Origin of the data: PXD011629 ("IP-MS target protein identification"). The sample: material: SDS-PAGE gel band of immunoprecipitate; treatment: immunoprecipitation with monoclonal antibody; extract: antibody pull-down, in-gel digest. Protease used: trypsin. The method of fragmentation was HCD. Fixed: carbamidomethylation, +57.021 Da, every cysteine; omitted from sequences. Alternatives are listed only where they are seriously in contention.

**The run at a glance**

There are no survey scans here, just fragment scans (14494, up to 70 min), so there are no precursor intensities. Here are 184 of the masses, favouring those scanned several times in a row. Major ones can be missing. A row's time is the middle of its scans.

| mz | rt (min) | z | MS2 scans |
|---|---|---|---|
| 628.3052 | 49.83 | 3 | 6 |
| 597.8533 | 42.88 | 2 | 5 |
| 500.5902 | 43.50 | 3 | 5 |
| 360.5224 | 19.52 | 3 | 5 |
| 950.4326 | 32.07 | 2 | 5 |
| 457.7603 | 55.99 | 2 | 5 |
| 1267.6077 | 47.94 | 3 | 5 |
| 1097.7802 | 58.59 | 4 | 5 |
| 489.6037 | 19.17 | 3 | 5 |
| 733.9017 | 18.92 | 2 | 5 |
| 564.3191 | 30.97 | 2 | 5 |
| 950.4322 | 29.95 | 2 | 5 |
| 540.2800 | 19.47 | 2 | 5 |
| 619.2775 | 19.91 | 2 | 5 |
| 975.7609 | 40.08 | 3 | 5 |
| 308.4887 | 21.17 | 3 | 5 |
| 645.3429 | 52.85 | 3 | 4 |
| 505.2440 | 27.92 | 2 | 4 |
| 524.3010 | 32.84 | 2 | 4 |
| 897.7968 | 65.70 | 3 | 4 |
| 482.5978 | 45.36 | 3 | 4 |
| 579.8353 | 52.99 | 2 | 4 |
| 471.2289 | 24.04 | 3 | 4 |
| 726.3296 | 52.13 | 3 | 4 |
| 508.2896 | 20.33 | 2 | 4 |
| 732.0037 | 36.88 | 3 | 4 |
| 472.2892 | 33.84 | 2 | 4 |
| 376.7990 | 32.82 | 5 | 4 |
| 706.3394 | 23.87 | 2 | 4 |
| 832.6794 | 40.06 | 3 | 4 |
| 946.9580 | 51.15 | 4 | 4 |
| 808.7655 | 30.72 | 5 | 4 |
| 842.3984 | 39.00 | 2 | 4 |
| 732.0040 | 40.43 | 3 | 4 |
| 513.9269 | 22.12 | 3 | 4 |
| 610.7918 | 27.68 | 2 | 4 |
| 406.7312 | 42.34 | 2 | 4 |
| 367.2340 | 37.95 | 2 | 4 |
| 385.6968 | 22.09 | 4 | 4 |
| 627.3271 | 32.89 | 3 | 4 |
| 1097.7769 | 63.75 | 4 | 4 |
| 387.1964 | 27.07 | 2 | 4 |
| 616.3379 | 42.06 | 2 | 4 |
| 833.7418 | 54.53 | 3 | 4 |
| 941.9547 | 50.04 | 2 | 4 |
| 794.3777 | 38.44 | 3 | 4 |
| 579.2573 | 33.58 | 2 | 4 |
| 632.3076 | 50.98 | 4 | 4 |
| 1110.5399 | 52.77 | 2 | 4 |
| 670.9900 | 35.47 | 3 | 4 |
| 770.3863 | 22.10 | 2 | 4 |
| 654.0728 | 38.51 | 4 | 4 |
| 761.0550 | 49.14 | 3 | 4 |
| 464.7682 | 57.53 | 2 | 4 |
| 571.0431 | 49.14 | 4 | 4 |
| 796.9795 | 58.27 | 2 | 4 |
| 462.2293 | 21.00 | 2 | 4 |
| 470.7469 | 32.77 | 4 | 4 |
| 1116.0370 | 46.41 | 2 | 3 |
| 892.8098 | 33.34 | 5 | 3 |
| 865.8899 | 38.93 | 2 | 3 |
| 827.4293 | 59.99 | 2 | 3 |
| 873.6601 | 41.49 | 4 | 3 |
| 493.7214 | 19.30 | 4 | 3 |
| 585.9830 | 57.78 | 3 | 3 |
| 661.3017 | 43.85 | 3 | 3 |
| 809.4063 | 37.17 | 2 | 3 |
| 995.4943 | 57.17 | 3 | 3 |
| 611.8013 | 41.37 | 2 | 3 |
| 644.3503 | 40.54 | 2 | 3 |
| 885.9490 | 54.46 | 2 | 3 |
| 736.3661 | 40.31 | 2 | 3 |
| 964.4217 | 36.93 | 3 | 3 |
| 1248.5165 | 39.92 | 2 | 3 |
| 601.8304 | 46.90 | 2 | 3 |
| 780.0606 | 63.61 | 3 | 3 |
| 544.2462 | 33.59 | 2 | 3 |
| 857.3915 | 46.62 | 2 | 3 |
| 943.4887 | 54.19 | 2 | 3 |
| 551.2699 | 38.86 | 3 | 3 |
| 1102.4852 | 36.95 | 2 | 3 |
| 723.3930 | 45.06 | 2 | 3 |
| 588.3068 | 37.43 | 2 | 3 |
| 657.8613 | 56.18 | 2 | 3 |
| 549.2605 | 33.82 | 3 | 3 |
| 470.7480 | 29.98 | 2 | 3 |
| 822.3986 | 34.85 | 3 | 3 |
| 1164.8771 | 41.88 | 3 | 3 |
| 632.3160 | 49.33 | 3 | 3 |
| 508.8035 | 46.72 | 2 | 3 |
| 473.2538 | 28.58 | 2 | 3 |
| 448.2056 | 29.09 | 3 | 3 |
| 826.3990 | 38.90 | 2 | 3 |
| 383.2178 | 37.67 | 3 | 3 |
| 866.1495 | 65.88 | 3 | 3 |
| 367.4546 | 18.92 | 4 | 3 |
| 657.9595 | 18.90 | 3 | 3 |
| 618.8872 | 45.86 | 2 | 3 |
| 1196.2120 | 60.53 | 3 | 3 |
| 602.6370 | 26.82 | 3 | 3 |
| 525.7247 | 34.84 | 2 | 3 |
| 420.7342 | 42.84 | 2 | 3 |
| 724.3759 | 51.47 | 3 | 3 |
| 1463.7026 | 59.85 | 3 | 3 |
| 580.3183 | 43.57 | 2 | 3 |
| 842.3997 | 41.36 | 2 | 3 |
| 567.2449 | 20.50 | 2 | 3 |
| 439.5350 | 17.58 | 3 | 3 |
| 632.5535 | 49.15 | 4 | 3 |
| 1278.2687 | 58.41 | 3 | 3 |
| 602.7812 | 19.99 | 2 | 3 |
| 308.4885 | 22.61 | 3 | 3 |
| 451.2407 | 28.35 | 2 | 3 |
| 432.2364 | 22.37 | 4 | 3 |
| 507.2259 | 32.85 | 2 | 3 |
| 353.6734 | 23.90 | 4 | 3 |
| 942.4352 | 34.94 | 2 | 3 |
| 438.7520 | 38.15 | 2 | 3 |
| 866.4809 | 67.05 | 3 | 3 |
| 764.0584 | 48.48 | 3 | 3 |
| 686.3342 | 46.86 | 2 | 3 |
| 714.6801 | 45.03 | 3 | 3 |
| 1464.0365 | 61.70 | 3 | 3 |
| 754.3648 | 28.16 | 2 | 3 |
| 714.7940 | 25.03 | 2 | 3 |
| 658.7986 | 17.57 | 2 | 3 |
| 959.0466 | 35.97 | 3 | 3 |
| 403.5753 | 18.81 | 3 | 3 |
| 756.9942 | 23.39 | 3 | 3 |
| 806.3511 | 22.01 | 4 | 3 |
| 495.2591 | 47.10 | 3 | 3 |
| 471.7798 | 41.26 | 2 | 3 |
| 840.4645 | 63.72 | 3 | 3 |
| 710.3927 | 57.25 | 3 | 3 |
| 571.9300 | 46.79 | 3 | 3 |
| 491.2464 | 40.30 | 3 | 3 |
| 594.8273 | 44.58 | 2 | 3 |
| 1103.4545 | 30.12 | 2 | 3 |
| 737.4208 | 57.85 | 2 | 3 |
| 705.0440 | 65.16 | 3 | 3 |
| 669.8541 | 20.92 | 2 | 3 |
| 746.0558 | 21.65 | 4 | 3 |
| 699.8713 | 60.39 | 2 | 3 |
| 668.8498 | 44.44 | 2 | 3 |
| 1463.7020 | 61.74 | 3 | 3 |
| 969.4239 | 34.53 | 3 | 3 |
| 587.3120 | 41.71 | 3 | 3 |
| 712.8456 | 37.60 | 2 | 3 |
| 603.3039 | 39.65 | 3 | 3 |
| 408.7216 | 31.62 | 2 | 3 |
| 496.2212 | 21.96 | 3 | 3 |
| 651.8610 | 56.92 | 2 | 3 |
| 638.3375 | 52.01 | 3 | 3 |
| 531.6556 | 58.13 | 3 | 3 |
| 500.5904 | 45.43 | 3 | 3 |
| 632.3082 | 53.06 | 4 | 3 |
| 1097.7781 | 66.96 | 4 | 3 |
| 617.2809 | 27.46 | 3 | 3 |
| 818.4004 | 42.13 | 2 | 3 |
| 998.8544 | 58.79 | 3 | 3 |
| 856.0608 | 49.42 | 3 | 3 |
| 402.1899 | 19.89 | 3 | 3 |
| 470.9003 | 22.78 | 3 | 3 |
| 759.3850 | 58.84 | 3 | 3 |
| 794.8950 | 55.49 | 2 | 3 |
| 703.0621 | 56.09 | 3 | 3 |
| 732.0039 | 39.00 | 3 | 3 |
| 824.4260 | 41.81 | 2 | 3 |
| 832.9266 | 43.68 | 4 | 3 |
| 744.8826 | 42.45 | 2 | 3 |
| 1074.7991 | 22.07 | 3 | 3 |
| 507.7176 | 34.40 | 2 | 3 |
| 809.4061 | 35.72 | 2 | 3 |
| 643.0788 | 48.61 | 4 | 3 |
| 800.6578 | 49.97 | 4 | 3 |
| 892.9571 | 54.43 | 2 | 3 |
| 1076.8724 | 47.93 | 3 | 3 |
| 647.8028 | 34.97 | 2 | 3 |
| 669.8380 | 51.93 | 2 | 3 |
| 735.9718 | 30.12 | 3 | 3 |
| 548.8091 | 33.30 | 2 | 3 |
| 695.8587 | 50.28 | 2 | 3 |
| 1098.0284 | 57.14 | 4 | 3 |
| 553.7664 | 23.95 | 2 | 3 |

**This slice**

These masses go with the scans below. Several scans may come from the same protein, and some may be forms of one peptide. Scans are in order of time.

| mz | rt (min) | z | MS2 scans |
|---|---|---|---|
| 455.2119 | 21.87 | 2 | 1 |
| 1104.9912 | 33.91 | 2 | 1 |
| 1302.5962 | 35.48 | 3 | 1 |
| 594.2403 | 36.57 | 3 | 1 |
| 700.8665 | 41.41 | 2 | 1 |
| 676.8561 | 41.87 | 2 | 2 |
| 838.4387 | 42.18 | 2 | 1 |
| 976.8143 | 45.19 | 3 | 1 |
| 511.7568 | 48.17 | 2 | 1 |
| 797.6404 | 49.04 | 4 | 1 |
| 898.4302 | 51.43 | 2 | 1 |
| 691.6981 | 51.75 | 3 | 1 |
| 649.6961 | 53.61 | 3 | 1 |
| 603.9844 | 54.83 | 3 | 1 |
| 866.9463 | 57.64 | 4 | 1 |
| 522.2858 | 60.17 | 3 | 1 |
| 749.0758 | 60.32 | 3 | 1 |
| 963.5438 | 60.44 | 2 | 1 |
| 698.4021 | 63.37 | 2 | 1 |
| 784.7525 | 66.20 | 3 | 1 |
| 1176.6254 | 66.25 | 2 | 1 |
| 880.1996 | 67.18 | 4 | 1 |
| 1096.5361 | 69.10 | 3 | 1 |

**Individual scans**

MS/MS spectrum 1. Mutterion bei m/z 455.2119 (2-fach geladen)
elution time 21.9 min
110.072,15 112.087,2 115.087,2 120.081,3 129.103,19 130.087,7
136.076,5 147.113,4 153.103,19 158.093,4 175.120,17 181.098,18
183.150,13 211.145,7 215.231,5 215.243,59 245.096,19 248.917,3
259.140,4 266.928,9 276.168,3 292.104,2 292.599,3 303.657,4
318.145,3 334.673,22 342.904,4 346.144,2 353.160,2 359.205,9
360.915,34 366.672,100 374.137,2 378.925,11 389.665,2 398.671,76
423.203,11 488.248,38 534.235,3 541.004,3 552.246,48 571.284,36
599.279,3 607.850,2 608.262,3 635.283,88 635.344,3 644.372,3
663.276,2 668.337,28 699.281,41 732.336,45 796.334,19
Peak assignments:
m/z 175.12: y1
m/z 276.17: y2
m/z 423.20: y3
m/z 552.25: y4
m/z 699.28: y5
m/z 796.33: y6
m/z 398.67: y6^2
m/z 211.15: b2
m/z 158.09: y1-17
m/z 259.14: y2-17
m/z 359.21: y3-64
m/z 488.25: y4-64
m/z 534.24: y4-18
m/z 635.28: y5-64
m/z 732.34: y6-64
m/z 366.67: y6-64^2
m/z 389.67: y6-18^2
m/z 183.15: a2
m/z 374.14: PM[+15.9949]E internal
m/z 112.09: immonium R-17
Peptide call: IPM[+15.9949]EM[+15.9949]TR (99%)
From: Large ribosomal subunit protein uL23m (MRPL23, Q16540, Homo sapiens)

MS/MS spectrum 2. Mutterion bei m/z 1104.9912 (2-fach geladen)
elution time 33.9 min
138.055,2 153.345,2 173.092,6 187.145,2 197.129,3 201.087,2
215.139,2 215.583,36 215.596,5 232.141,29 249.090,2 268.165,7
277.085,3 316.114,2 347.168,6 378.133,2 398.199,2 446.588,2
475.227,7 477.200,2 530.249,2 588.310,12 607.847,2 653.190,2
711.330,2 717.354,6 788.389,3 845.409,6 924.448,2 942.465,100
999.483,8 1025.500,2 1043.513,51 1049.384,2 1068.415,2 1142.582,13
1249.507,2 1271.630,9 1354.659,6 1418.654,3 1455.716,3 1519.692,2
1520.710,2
Peak assignments:
m/z 232.14: y2
m/z 347.17: y3
m/z 475.23: y4
m/z 588.31: y5
m/z 717.35: y6
m/z 788.39: y7
m/z 845.41: y8
m/z 942.47: y9
m/z 1043.51: y10
m/z 1142.58: y11
m/z 1271.63: y12
m/z 1418.65: y13
m/z 215.14: b2
m/z 530.25: b5
m/z 924.45: y9-18
m/z 1025.50: y10-18
m/z 1354.66: y13-64
m/z 1455.72: y14-64
m/z 197.13: b2-18
m/z 268.17: b3-18
m/z 1049.38: b9-18
m/z 1249.51: b11-18
m/z 187.15: a2
m/z 173.09: TA internal
m/z 201.09: AE internal
m/z 249.09: TM[+15.9949] internal
m/z 277.09: M[+15.9949]E internal
m/z 316.11: AED internal
m/z 378.13: TM[+15.9949]E internal
m/z 477.20: TM[+15.9949]EV internal
Peptide call: ITAEDCTM[+15.9949]EVTPGAEIQDGR (99%)
From: Pre-mRNA 3'-end-processing factor FIP1 (FIP1L1, Q6UN15, Homo sapiens)

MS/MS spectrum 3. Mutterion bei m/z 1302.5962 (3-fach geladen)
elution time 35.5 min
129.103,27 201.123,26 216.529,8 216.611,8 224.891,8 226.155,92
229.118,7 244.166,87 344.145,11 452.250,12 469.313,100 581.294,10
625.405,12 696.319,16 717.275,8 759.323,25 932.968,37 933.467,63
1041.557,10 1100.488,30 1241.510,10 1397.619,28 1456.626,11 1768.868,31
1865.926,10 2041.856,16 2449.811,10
Peak assignments:
m/z 244.17: y2
m/z 469.31: y4
m/z 625.41: y6
m/z 932.97: y18^2
m/z 229.12: b2
m/z 344.15: b3
m/z 1100.49: b9
m/z 2041.86: b18
m/z 129.10: y1-18
m/z 226.16: y2-18
m/z 201.12: a2
m/z 452.25: PPSGI internal
m/z 581.29: PPSGIE internal
m/z 933.47: y18^2 M+1
Peptide call: DLDENEVERPEEENASANPPSGIEDETAENGVPKPK (60%) / anything else (40%)
From: Pre-mRNA 3'-end-processing factor FIP1 (FIP1L1, Q6UN15, Homo sapiens), if the peptide is right

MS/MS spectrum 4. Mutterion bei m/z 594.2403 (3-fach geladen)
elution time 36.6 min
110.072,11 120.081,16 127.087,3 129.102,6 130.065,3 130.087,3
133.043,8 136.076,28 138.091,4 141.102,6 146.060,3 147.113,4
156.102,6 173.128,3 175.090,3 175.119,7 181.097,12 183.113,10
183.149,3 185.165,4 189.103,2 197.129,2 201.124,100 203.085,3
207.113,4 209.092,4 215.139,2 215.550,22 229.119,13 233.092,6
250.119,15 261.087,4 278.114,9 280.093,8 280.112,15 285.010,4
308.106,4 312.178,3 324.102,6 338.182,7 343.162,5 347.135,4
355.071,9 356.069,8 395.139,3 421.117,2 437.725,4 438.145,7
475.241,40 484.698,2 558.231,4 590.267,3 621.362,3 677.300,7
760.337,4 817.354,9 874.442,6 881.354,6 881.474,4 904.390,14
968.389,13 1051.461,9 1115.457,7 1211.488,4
Peak assignments:
m/z 338.18: y2
m/z 475.24: y3
m/z 590.27: y4
m/z 677.30: y5
m/z 881.35: y7
m/z 968.39: y8
m/z 484.70: y8^2
m/z 1115.46: y9
m/z 558.23: y9^2
m/z 229.12: b2
m/z 343.16: b3
m/z 760.34: y6-64
m/z 817.35: y7-64
m/z 904.39: y8-64
m/z 1051.46: y9-64
m/z 1211.49: y10-64
m/z 201.12: a2
m/z 250.12: NY-28 internal
m/z 278.11: NY internal
m/z 280.11: CF-28 internal
m/z 308.11: CF internal
m/z 324.10: YC internal
m/z 395.14: CFS internal
m/z 438.15: NYC internal
m/z 110.07: immonium H
m/z 120.08: immonium F
m/z 133.04: immonium C(cam)
m/z 136.08: immonium Y
Peptide call: DLNYCFSGM[+15.9949]SDHRY (99%)
From: Heterogeneous nuclear ribonucleoprotein H (HNRNPH1, P31943, Homo sapiens) (or a close relative)

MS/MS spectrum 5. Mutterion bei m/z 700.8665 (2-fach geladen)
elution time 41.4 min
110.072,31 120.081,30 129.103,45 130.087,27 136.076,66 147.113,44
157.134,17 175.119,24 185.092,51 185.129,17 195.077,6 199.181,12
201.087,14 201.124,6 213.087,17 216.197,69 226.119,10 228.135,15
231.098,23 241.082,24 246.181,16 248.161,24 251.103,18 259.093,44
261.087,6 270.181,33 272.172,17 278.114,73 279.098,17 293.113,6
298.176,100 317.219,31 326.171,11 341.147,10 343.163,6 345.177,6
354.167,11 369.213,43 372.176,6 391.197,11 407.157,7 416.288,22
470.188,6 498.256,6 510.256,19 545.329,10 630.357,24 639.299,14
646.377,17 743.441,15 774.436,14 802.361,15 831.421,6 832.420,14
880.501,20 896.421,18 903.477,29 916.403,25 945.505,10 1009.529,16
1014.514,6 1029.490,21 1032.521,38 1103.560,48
Peak assignments:
m/z 147.11: y1
m/z 246.18: y2
m/z 317.22: y3
m/z 416.29: y4
m/z 545.33: y5
m/z 646.38: y6
m/z 774.44: y7
m/z 903.48: y8
m/z 1032.52: y9
m/z 1103.56: y10
m/z 185.09: b2
m/z 298.18: b3
m/z 369.21: b4
m/z 498.26: b5
m/z 129.10: y1-18
m/z 130.09: y1-17
m/z 1014.51: y9-18
m/z 270.18: a3
Peptide call: [+42.0106]-AALAEEQTEVAVK (99%)
From: Transcription initiation factor TFIID subunit 5 (TAF5, Q15542, Homo sapiens)

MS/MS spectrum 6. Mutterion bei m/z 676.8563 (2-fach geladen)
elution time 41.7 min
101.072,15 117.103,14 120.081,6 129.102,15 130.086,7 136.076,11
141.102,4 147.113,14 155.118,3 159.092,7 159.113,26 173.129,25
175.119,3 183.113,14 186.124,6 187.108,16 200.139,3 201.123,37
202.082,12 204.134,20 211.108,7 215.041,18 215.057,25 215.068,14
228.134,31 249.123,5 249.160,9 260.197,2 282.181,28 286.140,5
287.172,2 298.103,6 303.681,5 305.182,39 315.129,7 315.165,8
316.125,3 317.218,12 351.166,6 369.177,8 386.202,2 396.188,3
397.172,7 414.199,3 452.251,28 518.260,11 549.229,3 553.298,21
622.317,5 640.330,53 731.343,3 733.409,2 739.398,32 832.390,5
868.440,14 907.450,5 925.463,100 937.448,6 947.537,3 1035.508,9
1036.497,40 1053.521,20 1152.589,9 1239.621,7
Peak assignments:
m/z 147.11: y1
m/z 204.13: y2
m/z 305.18: y3
m/z 452.25: y4
m/z 553.30: y5
m/z 640.33: y6
m/z 739.40: y7
m/z 868.44: y8
m/z 925.46: y9
m/z 1053.52: y10
m/z 1152.59: y11
m/z 1239.62: y12
m/z 201.12: b2
m/z 129.10: y1-18
m/z 130.09: y1-17
m/z 186.12: y2-18
m/z 187.11: y2-17
m/z 287.17: y3-18
m/z 622.32: y6-18
m/z 907.45: y9-18
m/z 1035.51: y10-18
m/z 1036.50: y10-17
m/z 518.26: y10-18^2
m/z 183.11: b2-18
m/z 282.18: b3-18
m/z 173.13: a2
m/z 200.14: VQ-28 internal
m/z 228.13: VQ internal
m/z 249.12: TF internal
m/z 286.14: GEV internal
m/z 315.13: QGE internal
m/z 315.17: SVQ internal
m/z 414.20: VQGE internal
m/z 101.07: immonium Q
m/z 120.08: immonium F
Peptide call: LSVQGEVSTFTGK (99%)
From: Malectin (MLEC, Q14165, Homo sapiens)

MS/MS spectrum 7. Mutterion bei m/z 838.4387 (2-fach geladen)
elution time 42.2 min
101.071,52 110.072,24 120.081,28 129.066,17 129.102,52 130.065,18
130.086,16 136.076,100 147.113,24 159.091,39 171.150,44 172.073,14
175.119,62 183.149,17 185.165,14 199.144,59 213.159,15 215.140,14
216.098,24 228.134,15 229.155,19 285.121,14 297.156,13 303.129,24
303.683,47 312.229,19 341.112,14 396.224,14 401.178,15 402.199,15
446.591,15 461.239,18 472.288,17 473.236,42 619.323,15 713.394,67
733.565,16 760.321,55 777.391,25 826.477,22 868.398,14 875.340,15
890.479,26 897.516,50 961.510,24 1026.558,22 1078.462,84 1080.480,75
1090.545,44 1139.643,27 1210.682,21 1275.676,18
Peak assignments:
m/z 175.12: y1
m/z 472.29: y4
m/z 619.32: y5
m/z 777.39: y7
m/z 890.48: y8
m/z 961.51: y9
m/z 303.13: b3
m/z 402.20: b4
m/z 473.24: b5
m/z 713.39: y7-64
m/z 826.48: y8-64
m/z 897.52: y9-64
m/z 1026.56: y10-64
m/z 1139.64: y11-64
m/z 1210.68: y12-64
m/z 285.12: b3-18
m/z 101.07: immonium Q
Peptide call: SSQVAIEALSAM[+15.9949]PTVR (99%)
From: Antigen peptide transporter 1 (TAP1, Q03518, Homo sapiens)

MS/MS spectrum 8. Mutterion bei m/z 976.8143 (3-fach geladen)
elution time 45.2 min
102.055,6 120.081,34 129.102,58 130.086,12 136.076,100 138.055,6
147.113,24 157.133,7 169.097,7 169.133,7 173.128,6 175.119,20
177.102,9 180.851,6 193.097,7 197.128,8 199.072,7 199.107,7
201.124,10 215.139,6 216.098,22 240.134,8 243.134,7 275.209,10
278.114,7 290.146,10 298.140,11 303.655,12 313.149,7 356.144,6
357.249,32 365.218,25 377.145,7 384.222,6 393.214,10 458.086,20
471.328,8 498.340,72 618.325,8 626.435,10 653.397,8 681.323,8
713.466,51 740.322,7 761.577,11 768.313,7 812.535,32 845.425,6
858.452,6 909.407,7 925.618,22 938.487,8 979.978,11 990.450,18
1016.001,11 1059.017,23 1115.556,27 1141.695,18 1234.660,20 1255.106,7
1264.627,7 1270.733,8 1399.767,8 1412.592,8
Peak assignments:
m/z 175.12: y1
m/z 498.34: y4
m/z 626.44: y5
m/z 713.47: y6
m/z 812.54: y7
m/z 925.62: y8
m/z 1141.70: y10
m/z 1270.73: y11
m/z 1399.77: y12
m/z 979.98: y17^2
m/z 1059.02: y19^2
m/z 1115.56: y20^2
m/z 201.12: b2
m/z 240.13: b3-18
m/z 681.32: b8-18
m/z 173.13: a2
m/z 216.10: SAG internal
m/z 298.14: PAE internal
m/z 313.15: SGPA internal
m/z 102.06: immonium E
Peptide call: LSGSGPAELSAGEDEEEESELVSKPLLR (90%)
From: Rho GTPase-activating protein 9 (ARHGAP9, Q9BRR9, Homo sapiens)

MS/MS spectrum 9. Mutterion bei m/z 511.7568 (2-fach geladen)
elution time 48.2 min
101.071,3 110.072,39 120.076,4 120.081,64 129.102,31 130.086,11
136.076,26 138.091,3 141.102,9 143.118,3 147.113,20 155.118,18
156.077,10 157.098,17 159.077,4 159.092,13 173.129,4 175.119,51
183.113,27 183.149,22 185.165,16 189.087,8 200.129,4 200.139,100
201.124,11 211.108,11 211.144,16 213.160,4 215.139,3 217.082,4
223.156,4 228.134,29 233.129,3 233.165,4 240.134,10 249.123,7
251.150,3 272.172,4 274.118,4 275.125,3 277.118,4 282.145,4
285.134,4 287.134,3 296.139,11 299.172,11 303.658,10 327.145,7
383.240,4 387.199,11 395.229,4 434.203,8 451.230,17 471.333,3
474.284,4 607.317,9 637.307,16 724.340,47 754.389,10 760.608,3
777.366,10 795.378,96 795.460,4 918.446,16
Peak assignments:
m/z 175.12: y1
m/z 451.23: y3
m/z 637.31: y4
m/z 724.34: y5
m/z 795.38: y6
m/z 228.13: b2
m/z 299.17: b3
m/z 287.13: y2-17
m/z 434.20: y3-17
m/z 777.37: y6-18
m/z 211.11: b2-17
m/z 282.15: b3-17
m/z 200.14: a2
m/z 159.08: AS internal
m/z 249.12: FE-28 internal
m/z 274.12: SW internal
m/z 277.12: FE internal
m/z 120.08: immonium F
m/z 159.09: immonium W
Peptide call: NLASWFER (99%)
From: Alpha-(1,3)-fucosyltransferase 4 (FUT4, P22083, Homo sapiens)

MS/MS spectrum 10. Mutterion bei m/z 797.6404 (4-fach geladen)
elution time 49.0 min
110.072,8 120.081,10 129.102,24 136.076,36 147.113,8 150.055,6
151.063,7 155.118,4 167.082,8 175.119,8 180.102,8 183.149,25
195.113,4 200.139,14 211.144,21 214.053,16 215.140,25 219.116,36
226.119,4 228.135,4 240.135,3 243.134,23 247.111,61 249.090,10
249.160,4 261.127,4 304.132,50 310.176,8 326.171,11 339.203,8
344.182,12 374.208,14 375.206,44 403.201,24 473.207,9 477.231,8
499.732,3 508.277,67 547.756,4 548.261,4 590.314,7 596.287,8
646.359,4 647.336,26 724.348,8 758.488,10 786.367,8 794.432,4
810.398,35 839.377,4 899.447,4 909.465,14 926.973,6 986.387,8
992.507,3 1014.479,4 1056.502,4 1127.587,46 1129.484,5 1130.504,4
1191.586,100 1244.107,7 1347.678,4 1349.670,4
Peak assignments:
m/z 147.11: y1
m/z 310.18: y2
m/z 508.28: y4
m/z 786.37: y6
m/z 899.45: y7
m/z 1014.48: y8
m/z 1244.11: y20^2
m/z 243.13: b2
m/z 344.18: b3
m/z 129.10: y1-18
m/z 326.17: b3-18
m/z 473.21: b4-18
m/z 215.14: a2
m/z 374.21: PLY internal
m/z 136.08: immonium Y
Peptide call: LETM[+15.9949]PLYLEDDIRPDIKDDIYDPTYK (90%)
From: Stearoyl-CoA desaturase (SCD, O00767, Homo sapiens)

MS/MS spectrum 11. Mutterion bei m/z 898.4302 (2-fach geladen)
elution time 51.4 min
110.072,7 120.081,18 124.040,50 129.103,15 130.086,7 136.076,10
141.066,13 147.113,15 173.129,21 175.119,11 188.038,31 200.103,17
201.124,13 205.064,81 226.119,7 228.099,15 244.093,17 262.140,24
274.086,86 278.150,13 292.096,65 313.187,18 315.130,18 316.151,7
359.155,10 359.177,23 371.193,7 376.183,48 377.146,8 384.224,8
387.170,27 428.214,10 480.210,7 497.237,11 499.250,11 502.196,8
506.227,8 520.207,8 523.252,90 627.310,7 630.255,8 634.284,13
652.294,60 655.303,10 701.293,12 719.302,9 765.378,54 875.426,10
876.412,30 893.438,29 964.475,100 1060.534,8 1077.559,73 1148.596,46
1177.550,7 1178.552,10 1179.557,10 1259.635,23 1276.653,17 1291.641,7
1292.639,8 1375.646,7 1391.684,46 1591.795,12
Peak assignments:
m/z 147.11: y1
m/z 262.14: y2
m/z 376.18: y3
m/z 523.25: y4
m/z 652.29: y5
m/z 765.38: y6
m/z 893.44: y7
m/z 964.48: y8
m/z 1077.56: y9
m/z 1148.60: y10
m/z 1276.65: y11
m/z 1391.68: y12
m/z 1591.80: y14
m/z 205.06: b2
m/z 292.10: b3
m/z 520.21: b5
m/z 719.30: b7
m/z 129.10: y1-18
m/z 130.09: y1-17
m/z 359.16: y3-17
m/z 506.23: y4-17
m/z 634.28: y5-18
m/z 875.43: y7-18
m/z 876.41: y7-17
m/z 1060.53: y9-17
m/z 1259.64: y11-17
m/z 141.07: b2-64
m/z 228.10: b3-64
m/z 274.09: b3-18
m/z 387.17: b4-18
m/z 502.20: b5-18
m/z 630.26: b6-18
m/z 655.30: b7-64
m/z 701.29: b7-18
m/z 173.13: SI-28 internal
m/z 200.10: QA internal
m/z 201.12: SI internal
m/z 244.09: DQ internal
m/z 313.19: QAL internal
m/z 315.13: DQA internal
m/z 316.15: SID internal
m/z 371.19: QLE internal
m/z 377.15: FND internal
m/z 384.22: QALA internal
m/z 428.21: IDQA internal
m/z 120.08: immonium F
Peptide call: GM[+15.9949]SIDQALAQLEFNDK (99%)
From: Large ribosomal subunit protein uL22m (MRPL22, Q9NWU5, Homo sapiens)

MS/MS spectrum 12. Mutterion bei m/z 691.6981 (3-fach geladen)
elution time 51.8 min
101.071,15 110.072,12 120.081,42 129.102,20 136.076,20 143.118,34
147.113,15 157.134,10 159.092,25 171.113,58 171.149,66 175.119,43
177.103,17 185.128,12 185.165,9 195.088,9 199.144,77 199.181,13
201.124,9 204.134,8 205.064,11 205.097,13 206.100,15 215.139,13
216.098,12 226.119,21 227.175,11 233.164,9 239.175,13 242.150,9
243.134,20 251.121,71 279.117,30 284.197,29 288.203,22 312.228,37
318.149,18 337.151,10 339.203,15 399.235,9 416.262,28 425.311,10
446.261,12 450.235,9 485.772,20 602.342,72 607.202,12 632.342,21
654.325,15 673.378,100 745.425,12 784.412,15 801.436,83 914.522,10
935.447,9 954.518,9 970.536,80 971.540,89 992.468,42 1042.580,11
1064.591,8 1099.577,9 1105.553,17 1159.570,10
Peak assignments:
m/z 175.12: y1
m/z 288.20: y2
m/z 416.26: y3
m/z 602.34: y4
m/z 673.38: y5
m/z 801.44: y6
m/z 914.52: y7
m/z 971.54: y8
m/z 1042.58: y9
m/z 199.14: b2
m/z 312.23: b3
m/z 425.31: b4
m/z 1159.57: b11
m/z 399.24: y3-17
m/z 784.41: y6-17
m/z 954.52: y8-17
m/z 171.15: a2
m/z 143.12: GL-28 internal
m/z 171.11: GL internal
m/z 199.18: LL-28 internal
m/z 201.12: LS internal
m/z 216.10: SQ internal
m/z 227.18: LL internal
m/z 242.15: LQ internal
m/z 101.07: immonium Q
m/z 159.09: immonium W
Peptide call: VVLLSQEM[+15.9949]DAGLQAWQLR (99%)
From: Large ribosomal subunit protein mL52 (MRPL52, Q86TS9, Homo sapiens)

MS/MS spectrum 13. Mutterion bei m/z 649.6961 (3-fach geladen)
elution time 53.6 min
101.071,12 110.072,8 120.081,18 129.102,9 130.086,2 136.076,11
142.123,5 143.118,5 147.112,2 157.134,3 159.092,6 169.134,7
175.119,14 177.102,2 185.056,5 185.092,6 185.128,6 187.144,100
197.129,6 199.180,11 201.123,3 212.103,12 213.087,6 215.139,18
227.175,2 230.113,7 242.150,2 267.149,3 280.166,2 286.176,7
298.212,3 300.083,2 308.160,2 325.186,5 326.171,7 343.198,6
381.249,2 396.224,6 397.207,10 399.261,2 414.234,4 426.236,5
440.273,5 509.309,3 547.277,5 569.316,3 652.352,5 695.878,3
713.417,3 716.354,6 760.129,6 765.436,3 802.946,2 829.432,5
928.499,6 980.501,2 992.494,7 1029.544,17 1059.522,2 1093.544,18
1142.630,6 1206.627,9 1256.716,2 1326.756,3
Peak assignments:
m/z 175.12: y1
m/z 440.27: y3
m/z 569.32: y4
m/z 716.35: y5
m/z 829.43: y6
m/z 992.49: y7
m/z 1093.54: y8
m/z 547.28: y8^2
m/z 1206.63: y9
m/z 695.88: y11^2
m/z 802.95: y13^2
m/z 215.14: b2
m/z 343.20: b3
m/z 652.35: y5-64
m/z 765.44: y6-64
m/z 928.50: y7-64
m/z 1029.54: y8-64
m/z 1142.63: y9-64
m/z 1326.76: y11-64
m/z 197.13: b2-18
m/z 325.19: b3-18
m/z 326.17: b3-17
m/z 426.24: b4-18
m/z 187.14: a2
m/z 157.13: IA-28 internal
m/z 185.13: IA internal
m/z 199.18: LI-28 internal
m/z 212.10: QT-18 internal
m/z 227.18: LI internal
m/z 230.11: QT internal
m/z 242.15: IQ internal
m/z 286.18: TIA internal
m/z 298.21: IAL internal
m/z 399.26: TIAL internal
m/z 414.23: QTIA internal
m/z 101.07: immonium Q
m/z 110.07: immonium H
m/z 136.08: immonium Y
Peptide call: TIQTIALITYLM[+15.9949]EHKR (99%)
From: SWI/SNF-related matrix-associated actin-dependent regulator of chromatin subfamily A member 4 (SMARCA4, P51532, Homo sapiens) (or a close relative)

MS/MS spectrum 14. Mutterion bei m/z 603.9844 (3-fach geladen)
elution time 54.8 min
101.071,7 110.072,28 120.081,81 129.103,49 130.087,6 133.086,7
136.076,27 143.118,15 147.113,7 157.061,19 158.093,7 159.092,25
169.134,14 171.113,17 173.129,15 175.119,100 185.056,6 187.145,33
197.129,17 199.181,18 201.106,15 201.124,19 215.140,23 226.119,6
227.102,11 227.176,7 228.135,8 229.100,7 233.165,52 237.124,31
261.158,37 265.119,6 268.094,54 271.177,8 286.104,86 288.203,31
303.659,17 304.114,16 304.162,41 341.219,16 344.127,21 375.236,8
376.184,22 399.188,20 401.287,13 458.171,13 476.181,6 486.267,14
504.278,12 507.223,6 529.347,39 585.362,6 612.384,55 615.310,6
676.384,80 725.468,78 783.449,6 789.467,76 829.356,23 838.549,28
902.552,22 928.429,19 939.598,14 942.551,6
Peak assignments:
m/z 175.12: y1
m/z 304.16: y2
m/z 829.36: y6
m/z 928.43: y7
m/z 783.45: b7
m/z 158.09: y1-17
m/z 101.07: immonium Q
m/z 110.07: immonium H
m/z 159.09: immonium W
Peptide call: KQGLVAWVVSHWDER (90%)
From: Alpha-(1,3)-fucosyltransferase 4 (FUT4, P22083, Homo sapiens)

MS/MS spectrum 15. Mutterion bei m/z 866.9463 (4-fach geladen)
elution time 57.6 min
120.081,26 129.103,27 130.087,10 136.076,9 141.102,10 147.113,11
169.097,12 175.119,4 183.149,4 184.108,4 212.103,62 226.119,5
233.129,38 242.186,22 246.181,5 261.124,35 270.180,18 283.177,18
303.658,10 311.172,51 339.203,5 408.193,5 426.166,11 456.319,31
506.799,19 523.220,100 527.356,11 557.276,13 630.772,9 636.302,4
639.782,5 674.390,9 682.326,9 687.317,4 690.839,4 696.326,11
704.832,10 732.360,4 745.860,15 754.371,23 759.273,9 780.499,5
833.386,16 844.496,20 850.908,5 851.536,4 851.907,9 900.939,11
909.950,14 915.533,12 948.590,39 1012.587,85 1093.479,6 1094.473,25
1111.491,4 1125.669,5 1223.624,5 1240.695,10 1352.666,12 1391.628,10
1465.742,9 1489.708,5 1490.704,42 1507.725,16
Peak assignments:
m/z 147.11: y1
m/z 246.18: y2
m/z 456.32: y4
m/z 527.36: y5
m/z 674.39: y6
m/z 844.50: y8
m/z 915.53: y9
m/z 1012.59: y10
m/z 506.80: y10^2
m/z 1125.67: y11
m/z 1240.70: y12
m/z 1111.49: b10
m/z 704.83: b13^2
m/z 1507.73: b14
m/z 754.37: b14^2
m/z 129.10: y1-18
m/z 130.09: y1-17
m/z 780.50: y8-64
m/z 851.54: y9-64
m/z 948.59: y10-64
m/z 1093.48: b10-18
m/z 1094.47: b10-17
m/z 639.78: b12-17^2
m/z 1391.63: b13-17
m/z 696.33: b13-17^2
m/z 1489.71: b14-18
m/z 1490.70: b14-17
m/z 745.86: b14-17^2
m/z 850.91: b16-18^2
m/z 900.94: b17-17^2
m/z 141.10: PA-28 internal
m/z 169.10: PA internal
m/z 184.11: PN-28 internal
m/z 212.10: PN internal
m/z 226.12: PAG internal
m/z 233.13: PY-28 internal
m/z 261.12: PY internal
m/z 311.17: VPN internal
m/z 339.20: LPAG internal
m/z 408.19: PYF internal
m/z 426.17: YFD internal
m/z 523.22: PYFD internal
m/z 557.28: PAGLM[+15.9949]A internal
m/z 636.30: PYFDL internal
m/z 120.08: immonium F
m/z 136.08: immonium Y
Peptide call: QGPPHINHDDPSLVPNVPYFDLPAGLM[+15.9949]APLVK (90%)
From: Calcium homeostasis endoplasmic reticulum protein (CHERP, Q8IWX8, Homo sapiens)

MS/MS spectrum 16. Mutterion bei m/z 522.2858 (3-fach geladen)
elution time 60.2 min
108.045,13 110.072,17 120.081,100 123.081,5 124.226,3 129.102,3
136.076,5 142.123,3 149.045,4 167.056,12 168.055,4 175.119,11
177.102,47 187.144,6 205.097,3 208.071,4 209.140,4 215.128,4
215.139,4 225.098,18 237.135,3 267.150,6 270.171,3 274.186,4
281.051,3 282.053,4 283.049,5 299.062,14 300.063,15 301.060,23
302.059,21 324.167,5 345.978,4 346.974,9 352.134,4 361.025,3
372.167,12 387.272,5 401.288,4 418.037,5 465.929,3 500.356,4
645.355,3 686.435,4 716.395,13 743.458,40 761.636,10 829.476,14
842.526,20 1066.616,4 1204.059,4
Peak assignments:
m/z 175.12: y1
m/z 274.19: y2
m/z 387.27: y3
m/z 500.36: y4
m/z 686.44: y5
m/z 743.46: y6
m/z 842.53: y7
m/z 1066.62: y9
m/z 205.10: b2
m/z 177.10: a2
m/z 324.17: a3
m/z 209.14: HV-28 internal
m/z 225.10: SH internal
m/z 237.14: HV internal
m/z 372.17: FSH internal
m/z 110.07: immonium H
m/z 120.08: immonium F
Peptide call: GFFFSHVGWLLVR (99%)
From: Stearoyl-CoA desaturase (SCD, O00767, Homo sapiens)

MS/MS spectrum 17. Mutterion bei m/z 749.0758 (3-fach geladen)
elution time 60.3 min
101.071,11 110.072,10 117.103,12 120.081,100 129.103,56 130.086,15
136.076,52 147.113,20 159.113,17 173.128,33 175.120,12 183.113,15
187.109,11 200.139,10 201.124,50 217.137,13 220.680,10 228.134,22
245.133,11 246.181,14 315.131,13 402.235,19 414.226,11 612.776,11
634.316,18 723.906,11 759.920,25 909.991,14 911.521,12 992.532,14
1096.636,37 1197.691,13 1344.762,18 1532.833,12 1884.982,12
Compared with scan 6, the neutral mass is about 892.51 Da heavier. Shared peaks include scan 6's b2 and y1. Shifted by that mass: scan 6's y2 to 1096.64 (y9 here), y3 to 1197.69 (y10 here), y4 to 1344.76 (y11 here), y6 to 1532.83 (y13 here).
Peak assignments:
m/z 147.11: y1
m/z 246.18: y2
m/z 911.52: y7
m/z 1096.64: y9
m/z 1197.69: y10
m/z 1344.76: y11
m/z 1532.83: y13
m/z 201.12: b2
m/z 129.10: y1-18
m/z 130.09: y1-17
m/z 183.11: b2-18
m/z 173.13: a2
m/z 159.11: SV-28 internal
m/z 187.11: SV internal
m/z 200.14: VQ-28 internal
m/z 228.13: VQ internal
m/z 315.13: QGE internal
m/z 101.07: immonium Q
m/z 120.08: immonium F
m/z 136.08: immonium Y
Peptide call: LSVQGEVSTFTGKLYIEFVK (90%)
From: Malectin (MLEC, Q14165, Homo sapiens)

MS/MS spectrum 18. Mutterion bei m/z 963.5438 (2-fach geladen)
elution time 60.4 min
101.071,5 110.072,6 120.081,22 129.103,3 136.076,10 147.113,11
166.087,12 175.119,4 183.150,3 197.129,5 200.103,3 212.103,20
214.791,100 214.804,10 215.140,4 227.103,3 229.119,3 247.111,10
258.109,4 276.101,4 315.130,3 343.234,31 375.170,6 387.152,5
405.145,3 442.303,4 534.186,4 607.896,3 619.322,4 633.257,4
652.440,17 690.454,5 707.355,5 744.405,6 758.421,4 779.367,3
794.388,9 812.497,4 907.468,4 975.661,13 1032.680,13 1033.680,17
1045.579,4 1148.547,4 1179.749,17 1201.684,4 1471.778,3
Peak assignments: none
Peptide call: unassigned

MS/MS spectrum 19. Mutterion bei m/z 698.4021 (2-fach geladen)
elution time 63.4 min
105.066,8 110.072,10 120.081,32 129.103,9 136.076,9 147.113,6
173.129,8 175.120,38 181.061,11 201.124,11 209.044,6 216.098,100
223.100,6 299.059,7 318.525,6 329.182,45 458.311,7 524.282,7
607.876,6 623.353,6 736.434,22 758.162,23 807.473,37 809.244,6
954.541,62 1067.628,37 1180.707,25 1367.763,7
Peak assignments:
m/z 175.12: y1
m/z 524.28: y4
m/z 623.35: y5
m/z 736.43: y6
m/z 807.47: y7
m/z 954.54: y8
m/z 1067.63: y9
m/z 1180.71: y10
m/z 216.10: b2
m/z 329.18: b3
m/z 120.08: immonium F
Peptide call: SQLLFALVFTTR (75%) / SQILFALVFTTR (25%)
The sequence fits with Ile and with Leu.
From: ER lumen protein-retaining receptor 2 (KDELR2, P33947, Homo sapiens) (or a close relative)

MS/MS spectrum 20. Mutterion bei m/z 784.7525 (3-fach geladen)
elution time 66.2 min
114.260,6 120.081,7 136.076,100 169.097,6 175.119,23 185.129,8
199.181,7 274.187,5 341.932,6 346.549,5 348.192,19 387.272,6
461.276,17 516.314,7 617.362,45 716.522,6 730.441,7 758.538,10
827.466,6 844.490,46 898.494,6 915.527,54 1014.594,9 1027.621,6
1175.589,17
Peak assignments:
m/z 175.12: y1
m/z 274.19: y2
m/z 387.27: y3
m/z 516.31: y4
m/z 617.36: y5
m/z 730.44: y6
m/z 844.49: y7
m/z 915.53: y8
m/z 1014.59: y9
m/z 185.13: b2
m/z 348.19: b3
m/z 461.28: b4
m/z 1175.59: b10
m/z 827.47: y7-17
m/z 898.49: y8-17
m/z 136.08: immonium Y
Peptide call: LAYLLQQTDEYVANLTELVR (99%)
From: SWI/SNF-related matrix-associated actin-dependent regulator of chromatin subfamily A member 4 (SMARCA4, P51532, Homo sapiens)

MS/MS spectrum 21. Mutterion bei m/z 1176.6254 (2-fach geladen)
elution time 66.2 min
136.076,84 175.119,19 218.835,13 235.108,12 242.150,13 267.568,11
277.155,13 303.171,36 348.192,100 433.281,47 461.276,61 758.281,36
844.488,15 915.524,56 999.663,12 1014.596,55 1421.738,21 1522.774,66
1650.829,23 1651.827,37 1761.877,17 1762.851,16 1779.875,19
The same neutral mass as scan 20, at another charge and at about the same time. Shared peaks include scan 20's b3, b4, y1, y7, y8 and y9.
Peak assignments:
m/z 175.12: y1
m/z 844.49: y7
m/z 915.52: y8
m/z 1014.60: y9
m/z 1421.74: y12
m/z 1522.77: y13
m/z 1650.83: y14
m/z 348.19: b3
m/z 461.28: b4
m/z 1761.88: y15-17
m/z 433.28: a4
m/z 235.11: AY internal
m/z 242.15: LQ internal
m/z 277.16: YL internal
m/z 136.08: immonium Y
m/z 1651.83: y14 M+1
Peptide call: LAYLLQQTDEYVANLTELVR (90%)
From: SWI/SNF-related matrix-associated actin-dependent regulator of chromatin subfamily A member 4 (SMARCA4, P51532, Homo sapiens)

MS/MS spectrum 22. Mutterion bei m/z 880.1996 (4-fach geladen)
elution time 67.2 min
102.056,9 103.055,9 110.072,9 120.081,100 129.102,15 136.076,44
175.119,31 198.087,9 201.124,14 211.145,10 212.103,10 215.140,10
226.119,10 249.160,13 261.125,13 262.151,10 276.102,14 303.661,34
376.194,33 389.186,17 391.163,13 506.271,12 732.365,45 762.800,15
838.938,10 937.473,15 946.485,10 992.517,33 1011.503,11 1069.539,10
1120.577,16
Peak assignments:
m/z 175.12: y1
m/z 262.15: y2
m/z 376.19: y3
m/z 732.37: y6
m/z 992.52: y8
m/z 1120.58: y9
m/z 506.27: b5
m/z 937.47: b17-17^2
m/z 211.15: PL internal
m/z 215.14: TI internal
m/z 261.13: LM[+15.9949] internal
m/z 276.10: M[+15.9949]Q internal
m/z 389.19: LM[+15.9949]Q internal
m/z 391.16: FNE internal
m/z 102.06: immonium E
m/z 110.07: immonium H
m/z 120.08: immonium F
m/z 136.08: immonium Y
Peptide call: APLHSPPSQHYTIVFNTFVLM[+15.9949]QLFNEINSR via the M+1 peak (50%) / anything else (50%)
From: Plasma membrane calcium-transporting ATPase 4 (ATP2B4, P23634, Homo sapiens), if the peptide is right

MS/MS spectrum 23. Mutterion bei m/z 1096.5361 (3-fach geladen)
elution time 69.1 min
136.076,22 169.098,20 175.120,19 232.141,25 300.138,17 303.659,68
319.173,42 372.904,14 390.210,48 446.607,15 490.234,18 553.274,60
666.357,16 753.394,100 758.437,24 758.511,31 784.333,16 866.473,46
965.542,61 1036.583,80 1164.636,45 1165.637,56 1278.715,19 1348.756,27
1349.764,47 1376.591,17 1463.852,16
Peak assignments: none
Peptide call: not identified

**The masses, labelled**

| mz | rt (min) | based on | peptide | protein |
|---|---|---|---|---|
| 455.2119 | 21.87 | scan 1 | IPM[+15.9949]EM[+15.9949]TR | MRPL23 |
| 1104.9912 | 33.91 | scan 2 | ITAEDCTM[+15.9949]EVTPGAEIQDGR | FIP1L1 |
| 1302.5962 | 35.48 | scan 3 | DLDENEVERPEEENASANPPSGIEDETAENGVPKPK (uncertain) | FIP1L1, if the peptide is right |
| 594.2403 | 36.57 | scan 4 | DLNYCFSGM[+15.9949]SDHRY | HNRNPH1 (or a close relative) |
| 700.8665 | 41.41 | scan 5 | [+42.0106]-AALAEEQTEVAVK | TAF5 |
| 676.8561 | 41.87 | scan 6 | LSVQGEVSTFTGK | MLEC |
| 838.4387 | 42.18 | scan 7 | SSQVAIEALSAM[+15.9949]PTVR | TAP1 |
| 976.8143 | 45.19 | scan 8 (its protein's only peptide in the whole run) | LSGSGPAELSAGEDEEEESELVSKPLLR | ARHGAP9 (rests on one peptide) |
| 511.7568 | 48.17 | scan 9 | NLASWFER | FUT4 |
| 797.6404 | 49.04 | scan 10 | LETM[+15.9949]PLYLEDDIRPDIKDDIYDPTYK | SCD |
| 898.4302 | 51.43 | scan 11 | GM[+15.9949]SIDQALAQLEFNDK | MRPL22 |
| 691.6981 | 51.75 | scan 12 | VVLLSQEM[+15.9949]DAGLQAWQLR | MRPL52 |
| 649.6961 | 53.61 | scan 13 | TIQTIALITYLM[+15.9949]EHKR | SMARCA4 (or a close relative) |
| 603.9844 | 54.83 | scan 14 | KQGLVAWVVSHWDER | FUT4 |
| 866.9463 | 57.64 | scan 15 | QGPPHINHDDPSLVPNVPYFDLPAGLM[+15.9949]APLVK | CHERP |
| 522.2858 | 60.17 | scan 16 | GFFFSHVGWLLVR | SCD |
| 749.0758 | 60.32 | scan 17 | LSVQGEVSTFTGKLYIEFVK | MLEC |
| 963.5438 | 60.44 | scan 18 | no label | - |
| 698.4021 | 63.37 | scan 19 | SQLLFALVFTTR (I or L uncertain) | KDELR2 (or a close relative) |
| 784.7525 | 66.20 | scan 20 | LAYLLQQTDEYVANLTELVR | SMARCA4 |
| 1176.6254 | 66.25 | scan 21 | LAYLLQQTDEYVANLTELVR | SMARCA4 |
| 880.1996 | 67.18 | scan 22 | APLHSPPSQHYTIVFNTFVLM[+15.9949]QLFNEINSR via the M+1 peak (uncertain) | ATP2B4, if the peptide is right |
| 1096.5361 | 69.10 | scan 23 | no label | - |

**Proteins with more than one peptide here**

- Scans 6 and 17: 2 peptides of Malectin (MLEC, Q14165, Homo sapiens). These scans cover residues 178-197 of its 292 residues.
- Scans 9 and 14: 2 peptides of Alpha-(1,3)-fucosyltransferase 4 (FUT4, P22083, Homo sapiens). These scans cover residues 353-367 and 523-530 of its 530 residues.
- Scans 10 and 16: 2 peptides of Stearoyl-CoA desaturase (SCD, O00767, Homo sapiens). These scans cover residues 35-60 and 176-188 of its 359 residues.
- Scans 13, 20 and 21: 2 peptides of SWI/SNF-related matrix-associated actin-dependent regulator of chromatin subfamily A member 4 (SMARCA4, P51532, Homo sapiens). These scans cover residues 550-569 and 786-801 of its 1647 residues. 1 of the peptides could also come from a close relative.